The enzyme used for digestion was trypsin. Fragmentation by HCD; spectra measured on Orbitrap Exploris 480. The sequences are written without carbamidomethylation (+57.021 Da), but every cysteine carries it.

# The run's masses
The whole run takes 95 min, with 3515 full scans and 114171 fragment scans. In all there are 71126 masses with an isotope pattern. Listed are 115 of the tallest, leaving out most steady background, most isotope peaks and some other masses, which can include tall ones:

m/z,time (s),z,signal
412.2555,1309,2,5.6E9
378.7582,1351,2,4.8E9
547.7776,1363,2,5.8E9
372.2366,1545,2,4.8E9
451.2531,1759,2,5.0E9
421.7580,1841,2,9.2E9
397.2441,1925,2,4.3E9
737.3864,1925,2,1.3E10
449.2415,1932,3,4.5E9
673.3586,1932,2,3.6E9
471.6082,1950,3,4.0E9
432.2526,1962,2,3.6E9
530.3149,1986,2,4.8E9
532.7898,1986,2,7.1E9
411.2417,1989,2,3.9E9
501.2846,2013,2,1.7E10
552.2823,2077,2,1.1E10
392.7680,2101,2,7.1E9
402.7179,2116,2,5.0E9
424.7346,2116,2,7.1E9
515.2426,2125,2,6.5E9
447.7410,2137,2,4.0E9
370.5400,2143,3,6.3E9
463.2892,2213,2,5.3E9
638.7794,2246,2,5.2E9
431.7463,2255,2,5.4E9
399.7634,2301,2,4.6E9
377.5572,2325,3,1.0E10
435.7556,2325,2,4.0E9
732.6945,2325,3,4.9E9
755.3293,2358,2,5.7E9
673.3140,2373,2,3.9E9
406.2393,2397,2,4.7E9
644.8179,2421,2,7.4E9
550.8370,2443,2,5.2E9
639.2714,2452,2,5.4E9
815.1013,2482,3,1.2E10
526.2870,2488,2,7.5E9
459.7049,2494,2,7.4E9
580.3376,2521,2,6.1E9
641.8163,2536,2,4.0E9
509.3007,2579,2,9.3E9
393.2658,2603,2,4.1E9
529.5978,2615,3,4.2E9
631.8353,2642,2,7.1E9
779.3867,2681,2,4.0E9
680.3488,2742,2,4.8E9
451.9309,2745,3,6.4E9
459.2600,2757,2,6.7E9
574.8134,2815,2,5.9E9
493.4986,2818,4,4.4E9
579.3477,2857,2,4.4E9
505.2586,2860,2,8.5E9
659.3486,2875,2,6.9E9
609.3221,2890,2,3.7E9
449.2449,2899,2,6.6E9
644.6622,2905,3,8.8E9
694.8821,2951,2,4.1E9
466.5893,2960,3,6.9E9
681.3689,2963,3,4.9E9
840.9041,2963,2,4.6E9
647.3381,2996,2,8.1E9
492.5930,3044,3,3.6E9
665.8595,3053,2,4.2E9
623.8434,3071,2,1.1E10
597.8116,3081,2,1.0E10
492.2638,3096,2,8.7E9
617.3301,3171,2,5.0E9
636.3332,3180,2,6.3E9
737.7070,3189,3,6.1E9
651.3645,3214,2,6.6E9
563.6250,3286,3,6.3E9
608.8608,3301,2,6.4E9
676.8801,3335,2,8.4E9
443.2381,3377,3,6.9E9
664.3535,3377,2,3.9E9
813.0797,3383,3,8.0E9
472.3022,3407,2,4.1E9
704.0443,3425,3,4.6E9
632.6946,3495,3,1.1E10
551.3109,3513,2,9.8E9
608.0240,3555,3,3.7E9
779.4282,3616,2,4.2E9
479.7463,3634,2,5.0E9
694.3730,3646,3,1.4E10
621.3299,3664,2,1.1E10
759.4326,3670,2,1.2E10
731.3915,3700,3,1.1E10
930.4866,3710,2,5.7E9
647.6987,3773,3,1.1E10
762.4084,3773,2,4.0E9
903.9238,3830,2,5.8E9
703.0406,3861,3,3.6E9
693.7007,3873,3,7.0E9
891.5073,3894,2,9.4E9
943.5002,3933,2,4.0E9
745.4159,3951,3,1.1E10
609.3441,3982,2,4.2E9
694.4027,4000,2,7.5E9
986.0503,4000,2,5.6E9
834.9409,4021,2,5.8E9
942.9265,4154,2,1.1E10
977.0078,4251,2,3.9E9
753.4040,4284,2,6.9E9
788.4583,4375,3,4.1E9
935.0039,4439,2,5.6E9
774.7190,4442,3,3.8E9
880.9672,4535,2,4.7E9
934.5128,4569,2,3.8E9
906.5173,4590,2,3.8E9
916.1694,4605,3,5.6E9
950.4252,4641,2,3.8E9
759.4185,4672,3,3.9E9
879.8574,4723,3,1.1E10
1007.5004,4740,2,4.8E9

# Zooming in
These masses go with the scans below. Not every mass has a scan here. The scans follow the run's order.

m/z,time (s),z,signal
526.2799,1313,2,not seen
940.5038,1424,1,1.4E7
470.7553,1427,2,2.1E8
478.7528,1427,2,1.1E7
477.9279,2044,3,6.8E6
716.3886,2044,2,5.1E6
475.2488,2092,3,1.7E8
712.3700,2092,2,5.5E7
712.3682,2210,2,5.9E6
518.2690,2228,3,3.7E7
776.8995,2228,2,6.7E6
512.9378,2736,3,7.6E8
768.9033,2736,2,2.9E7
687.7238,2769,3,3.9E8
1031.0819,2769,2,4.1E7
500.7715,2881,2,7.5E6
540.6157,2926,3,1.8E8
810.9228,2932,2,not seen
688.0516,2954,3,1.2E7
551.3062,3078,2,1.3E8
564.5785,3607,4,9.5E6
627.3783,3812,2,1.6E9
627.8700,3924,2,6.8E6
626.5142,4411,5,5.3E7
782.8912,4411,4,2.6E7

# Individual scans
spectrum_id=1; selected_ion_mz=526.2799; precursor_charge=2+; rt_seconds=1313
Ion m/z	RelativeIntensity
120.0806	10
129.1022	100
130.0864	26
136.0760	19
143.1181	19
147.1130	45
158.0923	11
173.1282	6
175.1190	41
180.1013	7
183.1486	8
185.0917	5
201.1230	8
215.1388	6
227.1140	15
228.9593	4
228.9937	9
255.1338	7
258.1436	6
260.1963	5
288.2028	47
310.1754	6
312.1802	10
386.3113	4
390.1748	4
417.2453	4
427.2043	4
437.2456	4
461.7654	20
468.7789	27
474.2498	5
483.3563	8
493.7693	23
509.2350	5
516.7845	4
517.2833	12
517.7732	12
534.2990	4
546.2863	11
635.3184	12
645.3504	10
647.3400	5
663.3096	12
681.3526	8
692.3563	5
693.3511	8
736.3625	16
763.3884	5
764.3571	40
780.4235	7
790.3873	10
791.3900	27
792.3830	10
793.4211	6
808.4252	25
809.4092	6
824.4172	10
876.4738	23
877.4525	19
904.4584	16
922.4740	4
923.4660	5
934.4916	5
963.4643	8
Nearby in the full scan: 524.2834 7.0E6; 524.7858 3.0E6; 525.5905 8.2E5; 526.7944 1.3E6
Peptide: SRYVEEIR (prob. 0.99)
Matched peaks: immonium Y (136.0760), y(1)-NH3 (158.0923), y(1) (175.1190), b(2)-NH3 (227.1140), y(2) (288.2028), b(3)-NH3 (390.1748), y(3) (417.2453), y(7)-NH3^2+ (474.2498), precursor-H2O^2+ (517.2833), precursor-NH3^2+ (517.7732), y(4) (546.2863), b(5) (635.3184), y(5) (645.3504), a(6) (736.3625), b(6) (764.3571), y(6)-NH3 (791.3900), y(6) (808.4252), b(7) (877.4525)

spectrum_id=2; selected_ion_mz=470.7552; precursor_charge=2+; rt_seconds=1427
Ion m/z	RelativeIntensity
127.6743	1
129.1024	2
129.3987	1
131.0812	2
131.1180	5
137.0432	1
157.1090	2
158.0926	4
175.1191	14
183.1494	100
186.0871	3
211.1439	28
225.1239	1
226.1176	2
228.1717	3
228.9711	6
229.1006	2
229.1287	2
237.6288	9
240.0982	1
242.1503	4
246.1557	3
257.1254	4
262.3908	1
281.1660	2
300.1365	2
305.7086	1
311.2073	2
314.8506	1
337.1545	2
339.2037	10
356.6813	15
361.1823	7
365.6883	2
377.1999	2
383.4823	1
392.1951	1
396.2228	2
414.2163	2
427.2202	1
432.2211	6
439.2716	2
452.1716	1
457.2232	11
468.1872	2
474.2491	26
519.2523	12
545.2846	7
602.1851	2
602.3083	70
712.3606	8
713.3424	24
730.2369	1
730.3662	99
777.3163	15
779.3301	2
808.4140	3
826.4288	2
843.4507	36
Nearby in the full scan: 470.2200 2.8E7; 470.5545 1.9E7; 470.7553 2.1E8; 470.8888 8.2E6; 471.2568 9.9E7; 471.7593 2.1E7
Peptide: PLQGAPMAR (prob. 0.99)
Matched peaks: y(1)-H2O (157.1090), y(1)-NH3 (158.0926), y(1) (175.1191), a(2) (183.1494), QG internal (186.0871), b(2) (211.1439), GAP internal (226.1176), PM internal (229.1006), y(2)-NH3 (229.1287), y(4)^2+ (237.6288), LQ internal (242.1503), y(2) (246.1557), QGA internal (257.1254), APM internal (300.1365), a(3) (311.2073), b(3) (339.2037), y(7)^2+ (365.6883), y(3) (377.1999), b(4) (396.2228), y(4)-NH3 (457.2232), y(4) (474.2491), y(5) (545.2846), y(6) (602.3083), y(7)-NH3 (713.3424), y(7) (730.3662), y(8)-NH3 (826.4288), y(8) (843.4507)

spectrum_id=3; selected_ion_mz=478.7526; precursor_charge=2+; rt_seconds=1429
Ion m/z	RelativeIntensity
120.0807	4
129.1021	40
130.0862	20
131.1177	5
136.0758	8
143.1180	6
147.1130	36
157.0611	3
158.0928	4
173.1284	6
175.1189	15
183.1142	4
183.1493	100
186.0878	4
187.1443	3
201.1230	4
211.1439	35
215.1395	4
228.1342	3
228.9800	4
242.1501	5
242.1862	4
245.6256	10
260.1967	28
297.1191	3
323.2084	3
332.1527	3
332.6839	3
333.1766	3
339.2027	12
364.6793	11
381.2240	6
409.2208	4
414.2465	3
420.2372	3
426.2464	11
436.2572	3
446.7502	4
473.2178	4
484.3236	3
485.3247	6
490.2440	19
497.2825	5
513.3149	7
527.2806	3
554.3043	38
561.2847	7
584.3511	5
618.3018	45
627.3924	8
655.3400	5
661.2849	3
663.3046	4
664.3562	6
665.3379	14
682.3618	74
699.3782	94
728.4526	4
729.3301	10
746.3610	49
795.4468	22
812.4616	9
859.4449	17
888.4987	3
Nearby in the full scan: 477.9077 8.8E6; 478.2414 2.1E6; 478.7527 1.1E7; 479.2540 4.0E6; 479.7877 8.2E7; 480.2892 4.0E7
Relative to scan 2, this peptide measures about 15.99 Da heavier. Recurring here: scan 2's b(2), b(3) and y(1). Moved by the same mass, divided by the ion's charge: scan 2's y(4) to 490.2440, y(4)^2+ to 245.6256, y(5) to 561.2847, y(6) to 618.3018, y(7) to 746.3610.
Peptide: PLQGAPM(+15.99)AR (prob. 0.95)
Matched peaks: y(1)-NH3 (158.0928), y(1) (175.1189), a(2) (183.1493), b(2) (211.1439), y(4)^2+ (245.6256), b(3) (339.2027), y(4)-CH4SO (426.2464), precursor-CH4SO^2+ (446.7502), y(4)-NH3 (473.2178), y(4) (490.2440), y(5)-CH4SO (497.2825), y(6)-CH4SO (554.3043), y(5) (561.2847), y(6) (618.3018), y(7)-CH4SO (682.3618), y(7)-NH3 (729.3301), y(7) (746.3610), y(8)-CH4SO (795.4468), y(8) (859.4449)

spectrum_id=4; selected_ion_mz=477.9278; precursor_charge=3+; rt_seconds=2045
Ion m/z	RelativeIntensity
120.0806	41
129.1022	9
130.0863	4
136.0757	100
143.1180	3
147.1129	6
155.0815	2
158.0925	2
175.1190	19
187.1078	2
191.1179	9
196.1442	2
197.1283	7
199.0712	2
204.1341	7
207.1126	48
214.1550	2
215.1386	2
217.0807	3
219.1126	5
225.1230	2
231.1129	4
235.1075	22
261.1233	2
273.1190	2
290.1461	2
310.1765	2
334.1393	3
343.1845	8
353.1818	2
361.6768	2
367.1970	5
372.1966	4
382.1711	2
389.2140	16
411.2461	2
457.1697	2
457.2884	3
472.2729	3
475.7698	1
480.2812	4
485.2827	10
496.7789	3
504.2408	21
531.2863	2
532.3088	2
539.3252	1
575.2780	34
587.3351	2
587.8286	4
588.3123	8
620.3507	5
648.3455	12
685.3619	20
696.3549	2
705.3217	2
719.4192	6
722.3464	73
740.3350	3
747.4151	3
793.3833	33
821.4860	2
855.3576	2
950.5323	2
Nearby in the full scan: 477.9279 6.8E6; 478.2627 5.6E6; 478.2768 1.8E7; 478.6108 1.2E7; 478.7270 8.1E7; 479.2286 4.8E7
Peptide: RSQLYVPGINER (prob. 0.99)
Matched peaks: immonium Y (136.0757), y(1)-NH3 (158.0925), y(1) (175.1190), y(6)^2+ (343.1845), b(3) (372.1966), a(4) (457.2884), b(4) (485.2827), y(4) (531.2863), y(5) (588.3123), a(5) (620.3507), b(5) (648.3455), y(6) (685.3619), a(6) (719.4192), b(6) (747.4151)

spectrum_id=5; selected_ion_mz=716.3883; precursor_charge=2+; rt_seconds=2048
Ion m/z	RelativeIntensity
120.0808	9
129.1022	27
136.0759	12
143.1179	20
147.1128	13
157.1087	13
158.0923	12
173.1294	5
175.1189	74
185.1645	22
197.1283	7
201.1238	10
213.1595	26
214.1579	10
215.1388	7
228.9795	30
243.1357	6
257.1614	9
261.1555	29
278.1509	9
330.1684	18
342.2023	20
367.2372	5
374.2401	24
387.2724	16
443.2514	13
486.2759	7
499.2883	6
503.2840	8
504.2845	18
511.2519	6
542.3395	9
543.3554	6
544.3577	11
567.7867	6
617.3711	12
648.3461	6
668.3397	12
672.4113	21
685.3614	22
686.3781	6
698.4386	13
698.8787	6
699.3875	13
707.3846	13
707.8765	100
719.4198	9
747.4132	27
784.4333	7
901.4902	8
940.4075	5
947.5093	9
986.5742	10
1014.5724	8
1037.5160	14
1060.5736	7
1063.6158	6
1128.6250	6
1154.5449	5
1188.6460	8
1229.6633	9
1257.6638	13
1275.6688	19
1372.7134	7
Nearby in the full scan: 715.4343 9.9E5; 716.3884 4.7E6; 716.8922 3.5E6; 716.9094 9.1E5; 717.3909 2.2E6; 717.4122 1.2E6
The same neutral mass as scan 4, in a different charge state and at about the same time. The peaks in common include that scan's b(5), b(6), y(1) and y(6).
Peptide: RSQLYVPGINER (prob. 0.99)
Matched peaks: immonium Y (136.0759), y(1)-H2O (157.1087), y(1)-NH3 (158.0923), y(1) (175.1189), QLYV internal (504.2845), PGINE internal (511.2519), b(5) (648.3461), y(6)-NH3 (668.3397), y(6) (685.3614), precursor-H2O^2+ (707.3846), precursor-NH3^2+ (707.8765), a(6) (719.4198), b(6) (747.4132), y(7) (784.4333), b(8) (901.4902), a(9) (986.5742), b(9) (1014.5724), y(9) (1060.5736), b(10) (1128.6250), y(10) (1188.6460), a(11) (1229.6633), b(11) (1257.6638), y(11) (1275.6688)

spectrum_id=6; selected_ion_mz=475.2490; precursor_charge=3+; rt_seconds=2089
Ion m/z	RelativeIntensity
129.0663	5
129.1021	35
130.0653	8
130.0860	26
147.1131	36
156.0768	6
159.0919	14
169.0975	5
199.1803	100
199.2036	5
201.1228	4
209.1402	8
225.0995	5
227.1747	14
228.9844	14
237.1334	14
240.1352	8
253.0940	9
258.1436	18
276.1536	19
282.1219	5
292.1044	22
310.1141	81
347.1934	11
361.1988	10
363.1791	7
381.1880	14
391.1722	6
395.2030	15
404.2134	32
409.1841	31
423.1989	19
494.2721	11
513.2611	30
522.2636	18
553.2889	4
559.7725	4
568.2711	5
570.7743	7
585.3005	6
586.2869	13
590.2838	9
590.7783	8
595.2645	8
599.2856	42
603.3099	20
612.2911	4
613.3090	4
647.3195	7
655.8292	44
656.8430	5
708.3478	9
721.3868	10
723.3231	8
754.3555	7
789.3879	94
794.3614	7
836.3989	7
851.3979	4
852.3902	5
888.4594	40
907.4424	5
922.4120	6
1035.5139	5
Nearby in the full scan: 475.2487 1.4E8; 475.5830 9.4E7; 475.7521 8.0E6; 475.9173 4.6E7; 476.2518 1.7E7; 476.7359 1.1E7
Peptide: LLGDHVWQAGAEK (prob. 0.99)
Matched peaks: AG internal (129.0663), y(1)-H2O (129.1021), y(1)-NH3 (130.0860), y(1) (147.1131), immonium W (159.0919), a(2) (199.1803), HV-CO internal (209.1402), DH-CO internal (225.0995), b(2) (227.1747), HV internal (237.1334), DH internal (253.0940), y(2)-H2O (258.1436), y(2) (276.1536), GDH internal (310.1141), y(3) (347.1934), y(7)^2+ (395.2030), y(4) (404.2134), GDHV internal (409.1841), LGDH internal (423.1989), y(9)^2+ (513.2611), y(10)^2+ (570.7743), y(6)-H2O (585.3005), y(6)-NH3 (586.2869), y(11)-H2O^2+ (590.2838), y(11)-NH3^2+ (590.7783), y(11)^2+ (599.2856), y(6) (603.3099), y(12)-NH3^2+ (647.3195), y(12)^2+ (655.8292), y(7) (789.3879), y(8) (888.4594)

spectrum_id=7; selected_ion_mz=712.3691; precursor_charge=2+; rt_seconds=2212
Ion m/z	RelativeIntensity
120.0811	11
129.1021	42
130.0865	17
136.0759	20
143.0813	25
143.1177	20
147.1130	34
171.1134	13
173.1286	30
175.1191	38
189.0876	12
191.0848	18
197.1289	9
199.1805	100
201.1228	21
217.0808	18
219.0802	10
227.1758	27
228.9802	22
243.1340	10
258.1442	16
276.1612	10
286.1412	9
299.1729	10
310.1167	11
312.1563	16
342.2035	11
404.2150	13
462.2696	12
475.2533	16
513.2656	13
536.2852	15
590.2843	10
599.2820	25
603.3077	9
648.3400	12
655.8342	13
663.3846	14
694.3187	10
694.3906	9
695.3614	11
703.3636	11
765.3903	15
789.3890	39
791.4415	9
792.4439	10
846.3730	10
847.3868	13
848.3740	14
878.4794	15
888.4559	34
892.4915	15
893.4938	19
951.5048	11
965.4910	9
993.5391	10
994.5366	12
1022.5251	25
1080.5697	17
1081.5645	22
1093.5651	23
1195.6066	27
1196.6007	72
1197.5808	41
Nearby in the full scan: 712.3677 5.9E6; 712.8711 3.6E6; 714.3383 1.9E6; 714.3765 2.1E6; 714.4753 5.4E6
The same neutral mass as scan 6, in a different charge state, but 2 min later. The peaks in common include that scan's y(1), y(4), y(6), y(7), y(8), y(9)^2+, y(11)^2+ and y(12)^2+.
Peptide: LLGDHVWQAGAEK (prob. 0.99)
Matched peaks: y(1)-H2O (129.1021), y(1)-NH3 (130.0865), y(1) (147.1130), a(2) (199.1805), b(2) (227.1758), y(2)-H2O (258.1442), LGD internal (286.1412), GDH internal (310.1167), y(4) (404.2150), y(5) (475.2533), y(9)^2+ (513.2656), b(5) (536.2852), y(11)-H2O^2+ (590.2843), y(11)^2+ (599.2820), y(6) (603.3077), y(12)^2+ (655.8342), precursor-H2O^2+ (703.3636), y(7) (789.3890), y(8) (888.4559), y(11) (1197.5808)

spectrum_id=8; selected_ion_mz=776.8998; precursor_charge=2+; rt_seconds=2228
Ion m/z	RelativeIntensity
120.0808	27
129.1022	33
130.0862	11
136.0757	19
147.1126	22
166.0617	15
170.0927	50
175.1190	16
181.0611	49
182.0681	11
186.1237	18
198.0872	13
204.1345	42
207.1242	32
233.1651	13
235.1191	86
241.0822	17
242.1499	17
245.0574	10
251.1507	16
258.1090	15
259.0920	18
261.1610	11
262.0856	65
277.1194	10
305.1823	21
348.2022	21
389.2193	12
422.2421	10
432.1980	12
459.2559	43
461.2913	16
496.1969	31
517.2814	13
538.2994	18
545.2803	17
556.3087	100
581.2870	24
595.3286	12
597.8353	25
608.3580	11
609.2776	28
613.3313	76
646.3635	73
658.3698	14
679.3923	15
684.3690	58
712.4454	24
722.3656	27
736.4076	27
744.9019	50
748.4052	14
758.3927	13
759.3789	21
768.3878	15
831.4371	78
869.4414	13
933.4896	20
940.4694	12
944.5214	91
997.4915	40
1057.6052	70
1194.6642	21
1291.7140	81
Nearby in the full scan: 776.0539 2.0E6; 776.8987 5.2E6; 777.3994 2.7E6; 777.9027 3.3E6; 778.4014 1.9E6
Peptide: NM(+15.99)PHLLFAGPPGTGK (prob. 0.99)
Matched peaks: immonium F (120.0808), y(1)-H2O (129.1022), y(1)-NH3 (130.0862), y(1) (147.1126), y(2)-H2O (186.1237), b(2)-CH4SO (198.0872), y(2) (204.1345), PH-CO internal (207.1242), LF-CO internal (233.1651), PH internal (235.1191), b(2)-NH3 (245.0574), HL internal (251.1507), LF internal (261.1610), b(2) (262.0856), y(3) (305.1823), PHL internal (348.2022), LFAG internal (389.2193), b(4)-CH4SO (432.1980), y(5) (459.2559), b(4) (496.1969), y(6)-H2O (538.2994), b(5)-CH4SO (545.2803), y(6) (556.3087), a(5) (581.2870), y(12)^2+ (597.8353), PHLLF internal (608.3580), b(5) (609.2776), y(7) (613.3313), y(13)^2+ (646.3635), b(6)-CH4SO (658.3698), PHLLFA internal (679.3923), y(8) (684.3690), b(6) (722.3656), precursor-CH4SO^2+ (744.9019), precursor-NH3^2+ (768.3878), y(9) (831.4371), b(7) (869.4414), b(9)-CH4SO (933.4896), b(8) (940.4694), y(10) (944.5214), b(9) (997.4915), y(11) (1057.6052), y(12) (1194.6642), y(13) (1291.7140)

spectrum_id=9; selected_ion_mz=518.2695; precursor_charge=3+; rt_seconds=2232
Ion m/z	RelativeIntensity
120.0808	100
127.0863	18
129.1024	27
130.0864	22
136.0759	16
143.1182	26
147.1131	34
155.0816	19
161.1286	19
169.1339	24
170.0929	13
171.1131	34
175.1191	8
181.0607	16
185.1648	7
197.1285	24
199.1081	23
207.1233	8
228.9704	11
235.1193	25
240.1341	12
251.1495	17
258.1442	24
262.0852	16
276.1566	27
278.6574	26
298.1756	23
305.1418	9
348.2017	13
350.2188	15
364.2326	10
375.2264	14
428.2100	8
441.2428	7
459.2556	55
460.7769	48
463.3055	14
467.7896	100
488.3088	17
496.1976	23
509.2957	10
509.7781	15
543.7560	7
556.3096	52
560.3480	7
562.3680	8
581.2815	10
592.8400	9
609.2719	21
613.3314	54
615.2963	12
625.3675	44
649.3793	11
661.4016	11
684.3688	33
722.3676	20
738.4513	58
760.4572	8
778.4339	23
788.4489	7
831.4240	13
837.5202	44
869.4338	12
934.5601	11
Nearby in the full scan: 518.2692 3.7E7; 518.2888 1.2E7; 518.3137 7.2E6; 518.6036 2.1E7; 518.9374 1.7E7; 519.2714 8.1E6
Same neutral mass as scan 8, in a different charge state and at about the same time. Recurring here: that scan's b(4), b(6), b(7), y(1), y(5), y(6), y(7) and y(8).
Peptide: NM(+15.99)PHLLFAGPPGTGK (prob. 0.99)
Matched peaks: immonium F (120.0808), y(1)-H2O (129.1024), y(1)-NH3 (130.0864), y(1) (147.1131), b(2) (262.0852), y(6)^2+ (278.6574), b(5)^2+ (305.1418), PHL internal (348.2017), HLL internal (364.2326), y(5)-H2O (441.2428), y(5) (459.2556), b(4) (496.1976), y(6) (556.3096), y(7) (613.3314), y(8) (684.3688), b(6) (722.3676), b(7) (869.4338)

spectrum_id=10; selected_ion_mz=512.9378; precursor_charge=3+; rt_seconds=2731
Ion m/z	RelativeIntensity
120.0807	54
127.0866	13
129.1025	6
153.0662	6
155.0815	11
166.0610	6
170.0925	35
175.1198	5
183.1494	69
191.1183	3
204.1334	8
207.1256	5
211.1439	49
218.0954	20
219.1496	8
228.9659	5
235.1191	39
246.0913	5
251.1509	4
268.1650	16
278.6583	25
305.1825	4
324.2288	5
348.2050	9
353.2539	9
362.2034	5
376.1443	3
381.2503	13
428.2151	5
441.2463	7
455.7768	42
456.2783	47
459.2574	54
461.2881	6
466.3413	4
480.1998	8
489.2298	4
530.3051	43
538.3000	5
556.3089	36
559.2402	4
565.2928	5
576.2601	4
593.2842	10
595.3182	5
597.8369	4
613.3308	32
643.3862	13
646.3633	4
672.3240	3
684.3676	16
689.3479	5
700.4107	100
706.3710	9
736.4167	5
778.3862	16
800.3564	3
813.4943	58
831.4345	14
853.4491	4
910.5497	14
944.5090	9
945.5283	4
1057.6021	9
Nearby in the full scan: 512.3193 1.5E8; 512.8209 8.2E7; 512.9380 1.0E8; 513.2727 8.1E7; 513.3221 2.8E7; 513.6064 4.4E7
Compared with scan 8, the neutral mass is about 15.99 Da lighter. Recurring here: that scan's y(6), y(7), y(8), y(9), y(10), y(11), y(12)^2+ and y(13)^2+. Moved by the same mass: that scan's b(2) to 246.0913, b(4) to 480.1998, b(5) to 593.2842, b(6) to 706.3710, b(7) to 853.4491.
Peptide: NMPHLLFAGPPGTGK (prob. 0.99)
Matched peaks: immonium F (120.0807), y(1)-H2O (129.1025), y(2) (204.1334), a(2) (218.0954), b(2) (246.0913), y(6)^2+ (278.6583), y(3) (305.1825), PHL internal (348.2050), y(4) (362.2034), y(5)-H2O (441.2463), y(5) (459.2574), PHLL internal (461.2881), b(4) (480.1998), y(6)-H2O (538.3000), y(6) (556.3089), a(5) (565.2928), b(5)-NH3 (576.2601), b(5) (593.2842), y(7)-H2O (595.3182), y(12)^2+ (597.8369), y(7) (613.3308), y(13)^2+ (646.3633), y(8) (684.3676), b(6)-NH3 (689.3479), b(6) (706.3710), y(9) (831.4345), b(7) (853.4491), y(10) (944.5090), y(11) (1057.6021)
Likely interfering peptide: LPLGIAQVGR, charge 2, m/z 512.32; its peaks: y(1) (175.1198), b(2) (211.1439), b(3) (324.2288), b(4) (381.2503), y(5) (530.3051), y(6) (643.3862), y(7) (700.4107), y(8) (813.4943), y(9) (910.5497)

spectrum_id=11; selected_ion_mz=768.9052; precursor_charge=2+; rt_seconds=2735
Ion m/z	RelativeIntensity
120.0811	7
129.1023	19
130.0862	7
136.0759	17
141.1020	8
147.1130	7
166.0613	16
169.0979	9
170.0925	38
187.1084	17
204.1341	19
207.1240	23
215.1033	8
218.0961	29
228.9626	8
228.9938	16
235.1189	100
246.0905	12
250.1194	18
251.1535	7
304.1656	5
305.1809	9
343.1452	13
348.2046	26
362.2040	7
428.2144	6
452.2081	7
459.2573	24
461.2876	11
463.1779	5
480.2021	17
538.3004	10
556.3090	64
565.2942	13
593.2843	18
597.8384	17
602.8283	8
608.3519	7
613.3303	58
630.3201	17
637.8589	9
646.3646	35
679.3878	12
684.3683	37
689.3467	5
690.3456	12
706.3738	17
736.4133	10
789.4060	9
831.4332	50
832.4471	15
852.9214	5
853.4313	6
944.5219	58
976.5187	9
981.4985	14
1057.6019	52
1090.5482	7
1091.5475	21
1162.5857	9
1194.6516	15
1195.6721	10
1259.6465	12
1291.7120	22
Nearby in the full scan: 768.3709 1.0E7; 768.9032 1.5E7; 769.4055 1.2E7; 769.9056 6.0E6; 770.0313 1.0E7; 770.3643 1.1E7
Same neutral mass as scan 10, in a different charge state and at about the same time. Recurring here: that scan's y(6), y(7), y(8), y(9), y(10), y(11), y(12)^2+ and y(13)^2+.
Peptide: NMPHLLFAGPPGTGK (prob. 0.99)
Matched peaks: immonium F (120.0811), y(1)-H2O (129.1023), y(1)-NH3 (130.0862), y(1) (147.1130), y(2)-NH3 (187.1084), y(2) (204.1341), PH-CO internal (207.1240), a(2) (218.0961), PH internal (235.1189), b(2) (246.0905), y(3) (305.1809), b(3) (343.1452), PHL internal (348.2046), y(4) (362.2040), a(4) (452.2081), y(5) (459.2573), PHLL internal (461.2876), b(4)-NH3 (463.1779), b(4) (480.2021), y(6)-H2O (538.3004), y(6) (556.3090), a(5) (565.2942), b(5) (593.2843), y(12)^2+ (597.8384), PHLLF internal (608.3519), y(7) (613.3303), y(13)^2+ (646.3646), PHLLFA internal (679.3878), y(8) (684.3683), b(6)-NH3 (689.3467), b(6) (706.3738), y(9) (831.4332), b(7) (853.4313), y(10) (944.5219), b(9) (981.4985), y(11) (1057.6019), y(12) (1194.6516), y(13) (1291.7120)

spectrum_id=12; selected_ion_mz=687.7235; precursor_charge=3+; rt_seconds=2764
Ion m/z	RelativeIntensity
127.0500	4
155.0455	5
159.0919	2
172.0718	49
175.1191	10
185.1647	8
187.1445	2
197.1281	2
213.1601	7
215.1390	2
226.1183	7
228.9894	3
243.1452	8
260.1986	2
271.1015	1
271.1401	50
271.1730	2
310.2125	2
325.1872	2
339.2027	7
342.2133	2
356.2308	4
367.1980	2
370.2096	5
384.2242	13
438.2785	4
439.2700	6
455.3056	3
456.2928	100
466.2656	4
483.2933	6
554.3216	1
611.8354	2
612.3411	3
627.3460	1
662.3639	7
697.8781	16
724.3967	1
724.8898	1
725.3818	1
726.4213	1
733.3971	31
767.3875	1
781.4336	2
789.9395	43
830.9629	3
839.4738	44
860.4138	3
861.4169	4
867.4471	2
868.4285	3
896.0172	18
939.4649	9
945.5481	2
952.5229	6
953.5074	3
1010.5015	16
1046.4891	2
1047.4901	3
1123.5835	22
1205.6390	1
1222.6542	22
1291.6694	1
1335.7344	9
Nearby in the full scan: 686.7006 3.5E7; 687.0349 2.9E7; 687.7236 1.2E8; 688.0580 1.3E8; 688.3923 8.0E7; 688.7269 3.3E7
Peptide: GNVIVIAATNRPNAVDPALR (prob. 0.99)
Matched peaks: b(2)-NH3 (155.0455), b(2) (172.0718), y(1) (175.1191), VI-CO internal (185.1647), VI internal (213.1601), a(3) (243.1452), b(3) (271.1401), y(2)-NH3 (271.1730), y(3)-NH3 (342.2133), a(4) (356.2308), b(4)-NH3 (367.1980), b(4) (384.2242), y(4)-NH3 (439.2700), y(4) (456.2928), b(5)-NH3 (466.2656), b(5) (483.2933), y(11)^2+ (611.8354), y(11)^2+ iso1 (612.3411), y(12)^2+ (662.3639), y(13)^2+ (697.8781), y(7)-NH3 (724.3967), y(14)-NH3^2+ (724.8898), y(14)^2+ (733.3971), y(15)-NH3^2+ (781.4336), y(15)^2+ (789.9395), y(16)-NH3^2+ (830.9629), y(16)^2+ (839.4738), y(17)^2+ (896.0172), y(18)^2+ (945.5481), y(9) (952.5229), y(11)-NH3 (1205.6390), y(11) (1222.6542)

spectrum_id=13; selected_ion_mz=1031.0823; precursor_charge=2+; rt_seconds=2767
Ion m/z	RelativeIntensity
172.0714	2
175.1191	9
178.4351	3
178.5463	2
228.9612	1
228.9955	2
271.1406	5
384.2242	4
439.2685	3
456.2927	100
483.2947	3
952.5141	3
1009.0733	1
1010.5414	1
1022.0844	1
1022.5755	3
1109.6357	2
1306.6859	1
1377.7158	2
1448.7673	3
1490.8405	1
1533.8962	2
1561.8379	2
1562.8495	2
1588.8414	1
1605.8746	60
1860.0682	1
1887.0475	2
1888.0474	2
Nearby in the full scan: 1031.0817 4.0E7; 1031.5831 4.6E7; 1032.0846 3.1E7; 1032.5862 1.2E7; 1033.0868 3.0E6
Same neutral mass as scan 12, in a different charge state and at about the same time. The peaks in common include scan 12's b(2), b(3), b(4), b(5), y(1), y(4) and y(9).
Peptide: GNVIVIAATNRPNAVDPALR (prob. 0.90)
Matched peaks: b(2) (172.0714), y(1) (175.1191), b(3) (271.1406), b(4) (384.2242), y(4)-NH3 (439.2685), y(4) (456.2927), b(5) (483.2947), y(9) (952.5141), precursor-H2O^2+ (1022.0844), precursor-NH3^2+ (1022.5755), b(11) (1109.6357), y(12)-NH3 (1306.6859), y(13)-NH3 (1377.7158), y(14)-NH3 (1448.7673), b(15) (1490.8405), y(15)-NH3 (1561.8379), y(15)-NH3 iso1 (1562.8495), b(16)-NH3 (1588.8414), b(16) (1605.8746), b(19) (1887.0475), b(19) iso1 (1888.0474)

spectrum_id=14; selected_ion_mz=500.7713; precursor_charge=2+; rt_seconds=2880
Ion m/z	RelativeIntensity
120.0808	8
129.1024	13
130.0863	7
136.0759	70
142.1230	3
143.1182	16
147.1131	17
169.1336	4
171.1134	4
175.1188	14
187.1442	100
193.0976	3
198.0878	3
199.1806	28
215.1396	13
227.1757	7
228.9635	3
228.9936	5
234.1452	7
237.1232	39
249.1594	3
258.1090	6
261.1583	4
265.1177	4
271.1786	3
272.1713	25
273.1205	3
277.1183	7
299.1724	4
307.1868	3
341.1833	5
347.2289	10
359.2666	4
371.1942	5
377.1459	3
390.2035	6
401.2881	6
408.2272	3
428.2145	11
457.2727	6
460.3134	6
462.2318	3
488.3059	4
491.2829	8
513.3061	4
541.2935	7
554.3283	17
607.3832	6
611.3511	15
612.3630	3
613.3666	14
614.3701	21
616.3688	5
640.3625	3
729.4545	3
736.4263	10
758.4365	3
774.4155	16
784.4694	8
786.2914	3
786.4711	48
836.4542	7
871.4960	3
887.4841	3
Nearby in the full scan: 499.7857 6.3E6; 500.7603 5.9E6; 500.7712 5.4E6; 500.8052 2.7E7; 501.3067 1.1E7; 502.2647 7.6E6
Peptide: TYEFLLSK (prob. 0.95)
Matched peaks: immonium F (120.0808), y(1)-H2O (129.1024), y(1)-NH3 (130.0863), immonium Y (136.0759), y(1) (147.1131), y(2) (234.1452), a(2) (237.1232), b(2) (265.1177), y(3) (347.2289), EFL internal (390.2035), y(4) (460.3134), y(5) (607.3832), y(6) (736.4263)
Likely interfering peptide: TLGIQELVK, charge 2, m/z 500.81; its peaks: b(2) (215.1396), y(3) (359.2666), y(4) (488.3059), b(5) (513.3061), y(5) (616.3688), y(6) (729.4545), y(7) (786.4711)

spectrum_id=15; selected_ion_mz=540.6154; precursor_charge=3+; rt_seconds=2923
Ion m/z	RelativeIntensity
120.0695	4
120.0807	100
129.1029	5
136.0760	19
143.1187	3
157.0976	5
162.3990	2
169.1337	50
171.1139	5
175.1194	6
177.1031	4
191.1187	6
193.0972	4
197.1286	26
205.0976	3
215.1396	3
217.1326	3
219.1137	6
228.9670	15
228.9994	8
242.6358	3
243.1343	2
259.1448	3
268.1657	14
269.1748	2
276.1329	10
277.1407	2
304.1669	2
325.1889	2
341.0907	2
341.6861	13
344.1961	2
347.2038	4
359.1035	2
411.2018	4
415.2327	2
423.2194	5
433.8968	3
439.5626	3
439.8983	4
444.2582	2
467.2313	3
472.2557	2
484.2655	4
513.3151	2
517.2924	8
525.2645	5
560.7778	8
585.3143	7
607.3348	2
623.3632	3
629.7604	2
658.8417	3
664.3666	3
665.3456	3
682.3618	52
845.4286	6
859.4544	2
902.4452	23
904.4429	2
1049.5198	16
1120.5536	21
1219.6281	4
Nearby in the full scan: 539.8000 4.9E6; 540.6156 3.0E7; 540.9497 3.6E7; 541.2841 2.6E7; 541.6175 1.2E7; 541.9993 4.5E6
Peptide: VGFPVAFGYPTHTAR (prob. 0.99)
Matched peaks: immonium F (120.0807), a(2) (129.1029), immonium Y (136.0760), VA-CO internal (143.1187), b(2) (157.0976), PV-CO internal (169.1337), VA internal (171.1139), y(1) (175.1194), GF-CO internal (177.1031), AF-CO internal (191.1187), PV internal (197.1286), GF internal (205.0976), AF internal (219.1137), y(4)^2+ (242.6358), PVA internal (268.1657), AFG internal (276.1329), b(3) (304.1669), y(6)^2+ (341.6861), FPV internal (344.1961), y(3) (347.2038), THTA internal (411.2018), FPVA internal (415.2327), y(7)^2+ (423.2194), y(12)^3+ (439.5626), y(12)^3+ iso1 (439.8983), y(4)-NH3 (467.2313), PVAFG internal (472.2557), y(4) (484.2655), y(9)^2+ (525.2645), y(10)^2+ (560.7778), y(5) (585.3143), y(12)^2+ (658.8417), y(6)-NH3 (665.3456), y(6) (682.3618), y(7) (845.4286), y(8) (902.4452), y(9) (1049.5198), y(10) (1120.5536), y(11) (1219.6281)

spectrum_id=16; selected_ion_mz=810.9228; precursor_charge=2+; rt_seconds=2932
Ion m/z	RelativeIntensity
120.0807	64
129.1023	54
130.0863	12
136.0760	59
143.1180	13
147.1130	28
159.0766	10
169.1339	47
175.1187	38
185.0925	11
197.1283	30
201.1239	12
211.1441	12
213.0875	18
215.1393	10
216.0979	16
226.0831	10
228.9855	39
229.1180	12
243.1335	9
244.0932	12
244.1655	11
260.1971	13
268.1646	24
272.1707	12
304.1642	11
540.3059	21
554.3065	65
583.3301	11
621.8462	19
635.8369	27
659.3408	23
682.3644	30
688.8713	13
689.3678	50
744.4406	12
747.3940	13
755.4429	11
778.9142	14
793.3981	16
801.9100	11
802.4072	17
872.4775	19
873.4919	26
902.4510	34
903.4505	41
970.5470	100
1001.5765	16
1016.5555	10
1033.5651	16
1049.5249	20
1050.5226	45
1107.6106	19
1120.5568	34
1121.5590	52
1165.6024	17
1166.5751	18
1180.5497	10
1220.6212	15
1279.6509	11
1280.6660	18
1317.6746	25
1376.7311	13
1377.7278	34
Peptide: VGFPVAFGYPTHTAR isolated at M+1 (prob. 0.70)
Matched peaks: immonium F (120.0807), a(2) (129.1023), immonium Y (136.0760), y(1) (175.1187), PVA internal (268.1646), b(3) (304.1642), y(6) (682.3644), precursor-NH3^2+ (801.9100), precursor-NH3^2+ iso1 (802.4072), y(8) (902.4510), y(8) iso1 (903.4505), y(9) (1049.5249), y(9) iso1 (1050.5226), y(10) (1120.5568), y(10) iso1 (1121.5590)

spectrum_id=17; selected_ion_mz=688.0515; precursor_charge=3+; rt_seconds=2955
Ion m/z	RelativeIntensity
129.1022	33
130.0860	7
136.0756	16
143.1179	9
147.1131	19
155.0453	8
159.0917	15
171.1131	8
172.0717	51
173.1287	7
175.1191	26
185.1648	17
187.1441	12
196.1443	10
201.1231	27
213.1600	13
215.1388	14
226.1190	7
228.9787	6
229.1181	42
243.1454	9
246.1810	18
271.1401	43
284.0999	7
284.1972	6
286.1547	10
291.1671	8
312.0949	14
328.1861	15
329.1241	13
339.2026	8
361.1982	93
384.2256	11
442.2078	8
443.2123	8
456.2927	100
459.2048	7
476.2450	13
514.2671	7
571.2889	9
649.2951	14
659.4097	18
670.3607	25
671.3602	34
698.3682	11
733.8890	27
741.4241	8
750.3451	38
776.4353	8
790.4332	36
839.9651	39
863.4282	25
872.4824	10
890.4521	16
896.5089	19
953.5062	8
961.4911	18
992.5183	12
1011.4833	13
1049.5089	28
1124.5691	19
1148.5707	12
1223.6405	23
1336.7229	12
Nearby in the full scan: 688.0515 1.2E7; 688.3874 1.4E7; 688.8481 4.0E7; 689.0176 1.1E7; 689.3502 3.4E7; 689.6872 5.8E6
Against scan 13, this peptide measures about 0.98 Da heavier. Recurring here: that scan's b(2), b(3), b(4), y(1) and y(4). Moved by the same mass: that scan's y(9) to 953.5062.
Peptide: GNVIVIAATNRPN(+0.98)AVDPALR (prob. 0.90)
Matched peaks: b(2)-NH3 (155.0453), b(2) (172.0717), y(1) (175.1191), a(3) (243.1454), b(3) (271.1401), VIA internal (284.1972), b(4) (384.2256), y(4) (456.2927), y(13)^2+ (698.3682), y(14)^2+ (733.8890), y(7) (741.4241), y(15)^2+ (790.4332), y(16)^2+ (839.9651), y(17)^2+ (896.5089), y(9) (953.5062), y(11) (1223.6405)

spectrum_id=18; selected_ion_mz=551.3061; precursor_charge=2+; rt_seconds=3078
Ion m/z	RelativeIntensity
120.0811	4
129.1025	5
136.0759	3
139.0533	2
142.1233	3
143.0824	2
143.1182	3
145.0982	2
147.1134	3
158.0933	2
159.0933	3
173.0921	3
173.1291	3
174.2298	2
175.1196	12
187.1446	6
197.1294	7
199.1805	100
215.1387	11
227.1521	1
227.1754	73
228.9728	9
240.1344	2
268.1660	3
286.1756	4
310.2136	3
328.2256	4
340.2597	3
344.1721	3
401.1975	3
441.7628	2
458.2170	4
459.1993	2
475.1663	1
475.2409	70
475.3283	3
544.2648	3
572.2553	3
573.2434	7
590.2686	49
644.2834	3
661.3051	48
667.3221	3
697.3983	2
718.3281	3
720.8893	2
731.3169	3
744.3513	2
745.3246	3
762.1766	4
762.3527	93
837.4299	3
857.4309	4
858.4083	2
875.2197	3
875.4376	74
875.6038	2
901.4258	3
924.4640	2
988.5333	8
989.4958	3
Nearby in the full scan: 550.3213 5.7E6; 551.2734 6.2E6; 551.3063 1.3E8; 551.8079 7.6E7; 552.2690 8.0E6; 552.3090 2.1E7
Peptide: LLITADGGWR (prob. 0.99)
Matched peaks: TA-CO internal (145.0982), y(1)-NH3 (158.0933), immonium W (159.0933), TA internal (173.0921), y(1) (175.1196), IT-CO internal (187.1446), IT-H2O internal (197.1294), a(2) (199.1805), IT internal (215.1387), b(2) (227.1754), ITA-H2O internal (268.1660), ITA internal (286.1756), LIT-H2O internal (310.2136), LIT internal (328.2256), b(3) (340.2597), y(2)-NH3 (344.1721), y(3)-NH3 (401.1975), y(4)-NH3 (458.2170), y(4) (475.2409), y(5)-H2O (572.2553), y(5)-NH3 (573.2434), y(5) (590.2686), y(6)-NH3 (644.2834), y(6) (661.3051), y(7)-NH3 (745.3246), y(7) (762.3527), y(8)-H2O (857.4309), y(8)-NH3 (858.4083), y(8) (875.4376)

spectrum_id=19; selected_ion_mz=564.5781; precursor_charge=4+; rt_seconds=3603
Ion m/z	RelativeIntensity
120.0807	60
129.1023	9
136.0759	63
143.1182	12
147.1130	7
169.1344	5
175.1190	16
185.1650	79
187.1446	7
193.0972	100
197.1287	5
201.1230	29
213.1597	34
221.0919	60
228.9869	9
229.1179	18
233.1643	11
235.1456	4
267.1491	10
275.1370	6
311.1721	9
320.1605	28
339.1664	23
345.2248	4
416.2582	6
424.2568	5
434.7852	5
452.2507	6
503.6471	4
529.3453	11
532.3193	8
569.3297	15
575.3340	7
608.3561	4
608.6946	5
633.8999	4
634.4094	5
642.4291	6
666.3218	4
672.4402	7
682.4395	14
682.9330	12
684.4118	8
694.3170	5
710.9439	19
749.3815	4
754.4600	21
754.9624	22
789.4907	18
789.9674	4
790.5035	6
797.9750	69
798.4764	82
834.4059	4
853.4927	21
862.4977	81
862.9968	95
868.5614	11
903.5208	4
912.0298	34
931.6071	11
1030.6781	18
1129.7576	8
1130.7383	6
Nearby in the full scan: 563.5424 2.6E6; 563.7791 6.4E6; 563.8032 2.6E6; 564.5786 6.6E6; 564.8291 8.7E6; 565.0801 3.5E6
Peptide: GYVIVESSGPHVVK(+14.02)FIIAGIR (prob. 0.90)
Matched peaks: immonium F (120.0807), immonium Y (136.0759), y(1) (175.1190), VI-CO internal (185.1650), a(2) (193.0972), VE-CO internal (201.1230), VI internal (213.1597), b(2) (221.0919), VE internal (229.1179), b(3) (320.1605), y(3) (345.2248), y(4) (416.2582), y(5) (529.3453), y(16)^3+ (575.3340), y(17)^3+ (608.3561), y(17)^3+ iso1 (608.6946), y(11)^2+ (633.8999), y(6) (642.4291), y(13)^2+ (710.9439), y(14)^2+ (754.4600), y(14)^2+ iso1 (754.9624), y(7) (789.4907), y(15)^2+ (797.9750), y(15)^2+ iso1 (798.4764), y(16)-H2O^2+ (853.4927), y(16)^2+ (862.4977), y(16)^2+ iso1 (862.9968), y(17)-NH3^2+ (903.5208), y(17)^2+ (912.0298), y(8) (931.6071), y(9) (1030.6781)

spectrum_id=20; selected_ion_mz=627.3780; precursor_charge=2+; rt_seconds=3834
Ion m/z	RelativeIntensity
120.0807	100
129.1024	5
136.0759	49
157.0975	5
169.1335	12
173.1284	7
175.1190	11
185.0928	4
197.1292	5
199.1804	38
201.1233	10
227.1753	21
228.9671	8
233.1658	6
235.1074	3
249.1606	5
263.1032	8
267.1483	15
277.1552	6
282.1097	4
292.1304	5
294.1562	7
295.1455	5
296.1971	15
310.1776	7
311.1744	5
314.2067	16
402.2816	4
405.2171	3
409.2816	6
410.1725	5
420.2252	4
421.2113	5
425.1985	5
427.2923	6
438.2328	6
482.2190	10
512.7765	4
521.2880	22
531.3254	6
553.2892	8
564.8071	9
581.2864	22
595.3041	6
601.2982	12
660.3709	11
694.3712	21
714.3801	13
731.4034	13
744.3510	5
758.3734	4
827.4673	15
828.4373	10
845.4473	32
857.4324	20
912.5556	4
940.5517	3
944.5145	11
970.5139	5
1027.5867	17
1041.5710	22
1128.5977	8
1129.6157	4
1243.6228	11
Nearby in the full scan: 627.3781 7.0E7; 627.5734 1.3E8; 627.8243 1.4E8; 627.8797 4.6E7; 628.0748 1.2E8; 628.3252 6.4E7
Peptide: LLSIILYQYK (prob. 0.99)
Matched peaks: y(1)-H2O (129.1024), immonium Y (136.0759), a(2) (199.1804), b(2) (227.1753), b(3)-H2O (296.1971), y(2) (310.1776), b(3) (314.2067), b(4)-H2O (409.2816), y(3)-H2O (420.2252), y(3)-NH3 (421.2113), b(4) (427.2923), y(3) (438.2328), y(4) (601.2982), y(5) (714.3801), y(6) (827.4673), y(7) (940.5517), y(8) (1027.5867)

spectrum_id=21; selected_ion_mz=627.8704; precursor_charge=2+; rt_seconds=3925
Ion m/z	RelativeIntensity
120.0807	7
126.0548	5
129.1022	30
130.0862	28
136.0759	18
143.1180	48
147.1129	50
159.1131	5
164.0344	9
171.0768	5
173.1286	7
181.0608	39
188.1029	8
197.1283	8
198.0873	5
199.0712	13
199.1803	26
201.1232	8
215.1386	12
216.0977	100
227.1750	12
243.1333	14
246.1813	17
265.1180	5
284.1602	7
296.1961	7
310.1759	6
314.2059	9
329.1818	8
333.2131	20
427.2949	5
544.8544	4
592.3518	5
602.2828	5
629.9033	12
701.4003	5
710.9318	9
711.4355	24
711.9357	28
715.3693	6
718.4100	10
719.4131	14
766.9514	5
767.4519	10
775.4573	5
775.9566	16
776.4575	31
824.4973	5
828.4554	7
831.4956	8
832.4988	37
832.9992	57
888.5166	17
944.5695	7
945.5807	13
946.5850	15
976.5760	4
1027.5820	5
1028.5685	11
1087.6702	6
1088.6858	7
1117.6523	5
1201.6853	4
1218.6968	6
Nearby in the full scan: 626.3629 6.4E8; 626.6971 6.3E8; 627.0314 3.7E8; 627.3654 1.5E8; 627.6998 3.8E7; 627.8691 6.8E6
Relative to scan 20, this peptide measures about 0.98 Da heavier. The peaks in common include scan 20's b(2), b(3), b(4) and y(2). Shifted by that mass: scan 20's y(4) to 602.2828, y(5) to 715.3693, y(6) to 828.4554, y(8) to 1028.5685.
Peptide: LLSIILYQ(+0.98)YK (prob. 0.98)
Matched peaks: y(1)-H2O (129.1022), y(1)-NH3 (130.0862), immonium Y (136.0759), y(1) (147.1129), a(2) (199.1803), b(2) (227.1750), b(3)-H2O (296.1961), y(2) (310.1759), b(3) (314.2059), b(4) (427.2949), y(4) (602.2828), y(5) (715.3693), y(6) (828.4554), b(8) (945.5807), b(8) iso1 (946.5850), y(8) (1028.5685)

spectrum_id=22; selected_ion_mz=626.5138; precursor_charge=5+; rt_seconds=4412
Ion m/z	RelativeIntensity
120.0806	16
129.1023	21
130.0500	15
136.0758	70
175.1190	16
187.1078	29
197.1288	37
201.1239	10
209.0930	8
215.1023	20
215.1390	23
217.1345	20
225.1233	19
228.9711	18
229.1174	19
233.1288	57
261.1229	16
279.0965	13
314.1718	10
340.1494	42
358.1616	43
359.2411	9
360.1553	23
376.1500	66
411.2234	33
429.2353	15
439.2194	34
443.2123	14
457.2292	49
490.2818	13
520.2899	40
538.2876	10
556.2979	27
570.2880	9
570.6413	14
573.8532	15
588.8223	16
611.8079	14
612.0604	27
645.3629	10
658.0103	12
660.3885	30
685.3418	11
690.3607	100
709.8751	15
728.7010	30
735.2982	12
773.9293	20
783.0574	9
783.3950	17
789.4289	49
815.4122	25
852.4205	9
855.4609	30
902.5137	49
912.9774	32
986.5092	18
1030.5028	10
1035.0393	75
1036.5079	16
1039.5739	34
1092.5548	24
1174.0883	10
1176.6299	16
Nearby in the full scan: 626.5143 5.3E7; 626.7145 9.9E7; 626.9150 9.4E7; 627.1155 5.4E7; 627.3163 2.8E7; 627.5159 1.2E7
Peptide: no peptide assigned

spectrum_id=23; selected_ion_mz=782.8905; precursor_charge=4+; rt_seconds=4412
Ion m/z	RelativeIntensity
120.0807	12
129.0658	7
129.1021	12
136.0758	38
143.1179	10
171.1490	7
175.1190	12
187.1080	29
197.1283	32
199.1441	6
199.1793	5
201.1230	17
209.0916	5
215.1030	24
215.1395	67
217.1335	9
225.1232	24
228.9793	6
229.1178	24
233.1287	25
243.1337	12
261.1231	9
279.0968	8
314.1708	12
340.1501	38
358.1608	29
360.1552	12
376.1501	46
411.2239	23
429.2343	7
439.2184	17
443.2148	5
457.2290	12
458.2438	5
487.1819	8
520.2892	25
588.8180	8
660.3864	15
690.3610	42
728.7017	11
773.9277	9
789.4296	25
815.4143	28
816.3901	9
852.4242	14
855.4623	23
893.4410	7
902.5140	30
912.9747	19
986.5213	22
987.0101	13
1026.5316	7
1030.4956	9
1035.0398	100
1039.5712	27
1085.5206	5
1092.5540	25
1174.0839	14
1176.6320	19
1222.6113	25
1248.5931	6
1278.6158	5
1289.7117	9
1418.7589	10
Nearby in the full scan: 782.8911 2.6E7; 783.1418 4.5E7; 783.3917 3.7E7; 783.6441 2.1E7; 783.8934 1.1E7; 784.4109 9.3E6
Peptide: unassigned

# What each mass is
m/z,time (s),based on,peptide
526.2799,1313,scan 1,SRYVEEIR
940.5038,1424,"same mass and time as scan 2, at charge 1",PLQGAPMAR
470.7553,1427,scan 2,PLQGAPMAR
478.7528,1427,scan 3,PLQGAPM(+15.99)AR
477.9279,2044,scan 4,RSQLYVPGINER
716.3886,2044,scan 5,RSQLYVPGINER
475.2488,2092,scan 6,LLGDHVWQAGAEK
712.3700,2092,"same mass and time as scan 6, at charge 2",LLGDHVWQAGAEK
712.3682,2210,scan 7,LLGDHVWQAGAEK
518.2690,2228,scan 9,NM(+15.99)PHLLFAGPPGTGK
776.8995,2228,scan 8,NM(+15.99)PHLLFAGPPGTGK
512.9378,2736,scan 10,NMPHLLFAGPPGTGK
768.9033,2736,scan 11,NMPHLLFAGPPGTGK
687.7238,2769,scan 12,GNVIVIAATNRPNAVDPALR
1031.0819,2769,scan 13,GNVIVIAATNRPNAVDPALR
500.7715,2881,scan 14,TYEFLLSK
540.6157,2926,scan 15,VGFPVAFGYPTHTAR
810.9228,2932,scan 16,VGFPVAFGYPTHTAR isolated at M+1 (uncertain)
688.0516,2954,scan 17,GNVIVIAATNRPN(+0.98)AVDPALR
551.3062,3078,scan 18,LLITADGGWR
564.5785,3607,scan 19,GYVIVESSGPHVVK(+14.02)FIIAGIR
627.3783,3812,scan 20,LLSIILYQYK
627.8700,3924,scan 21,LLSIILYQ(+0.98)YK
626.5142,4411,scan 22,unknown
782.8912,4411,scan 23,unknown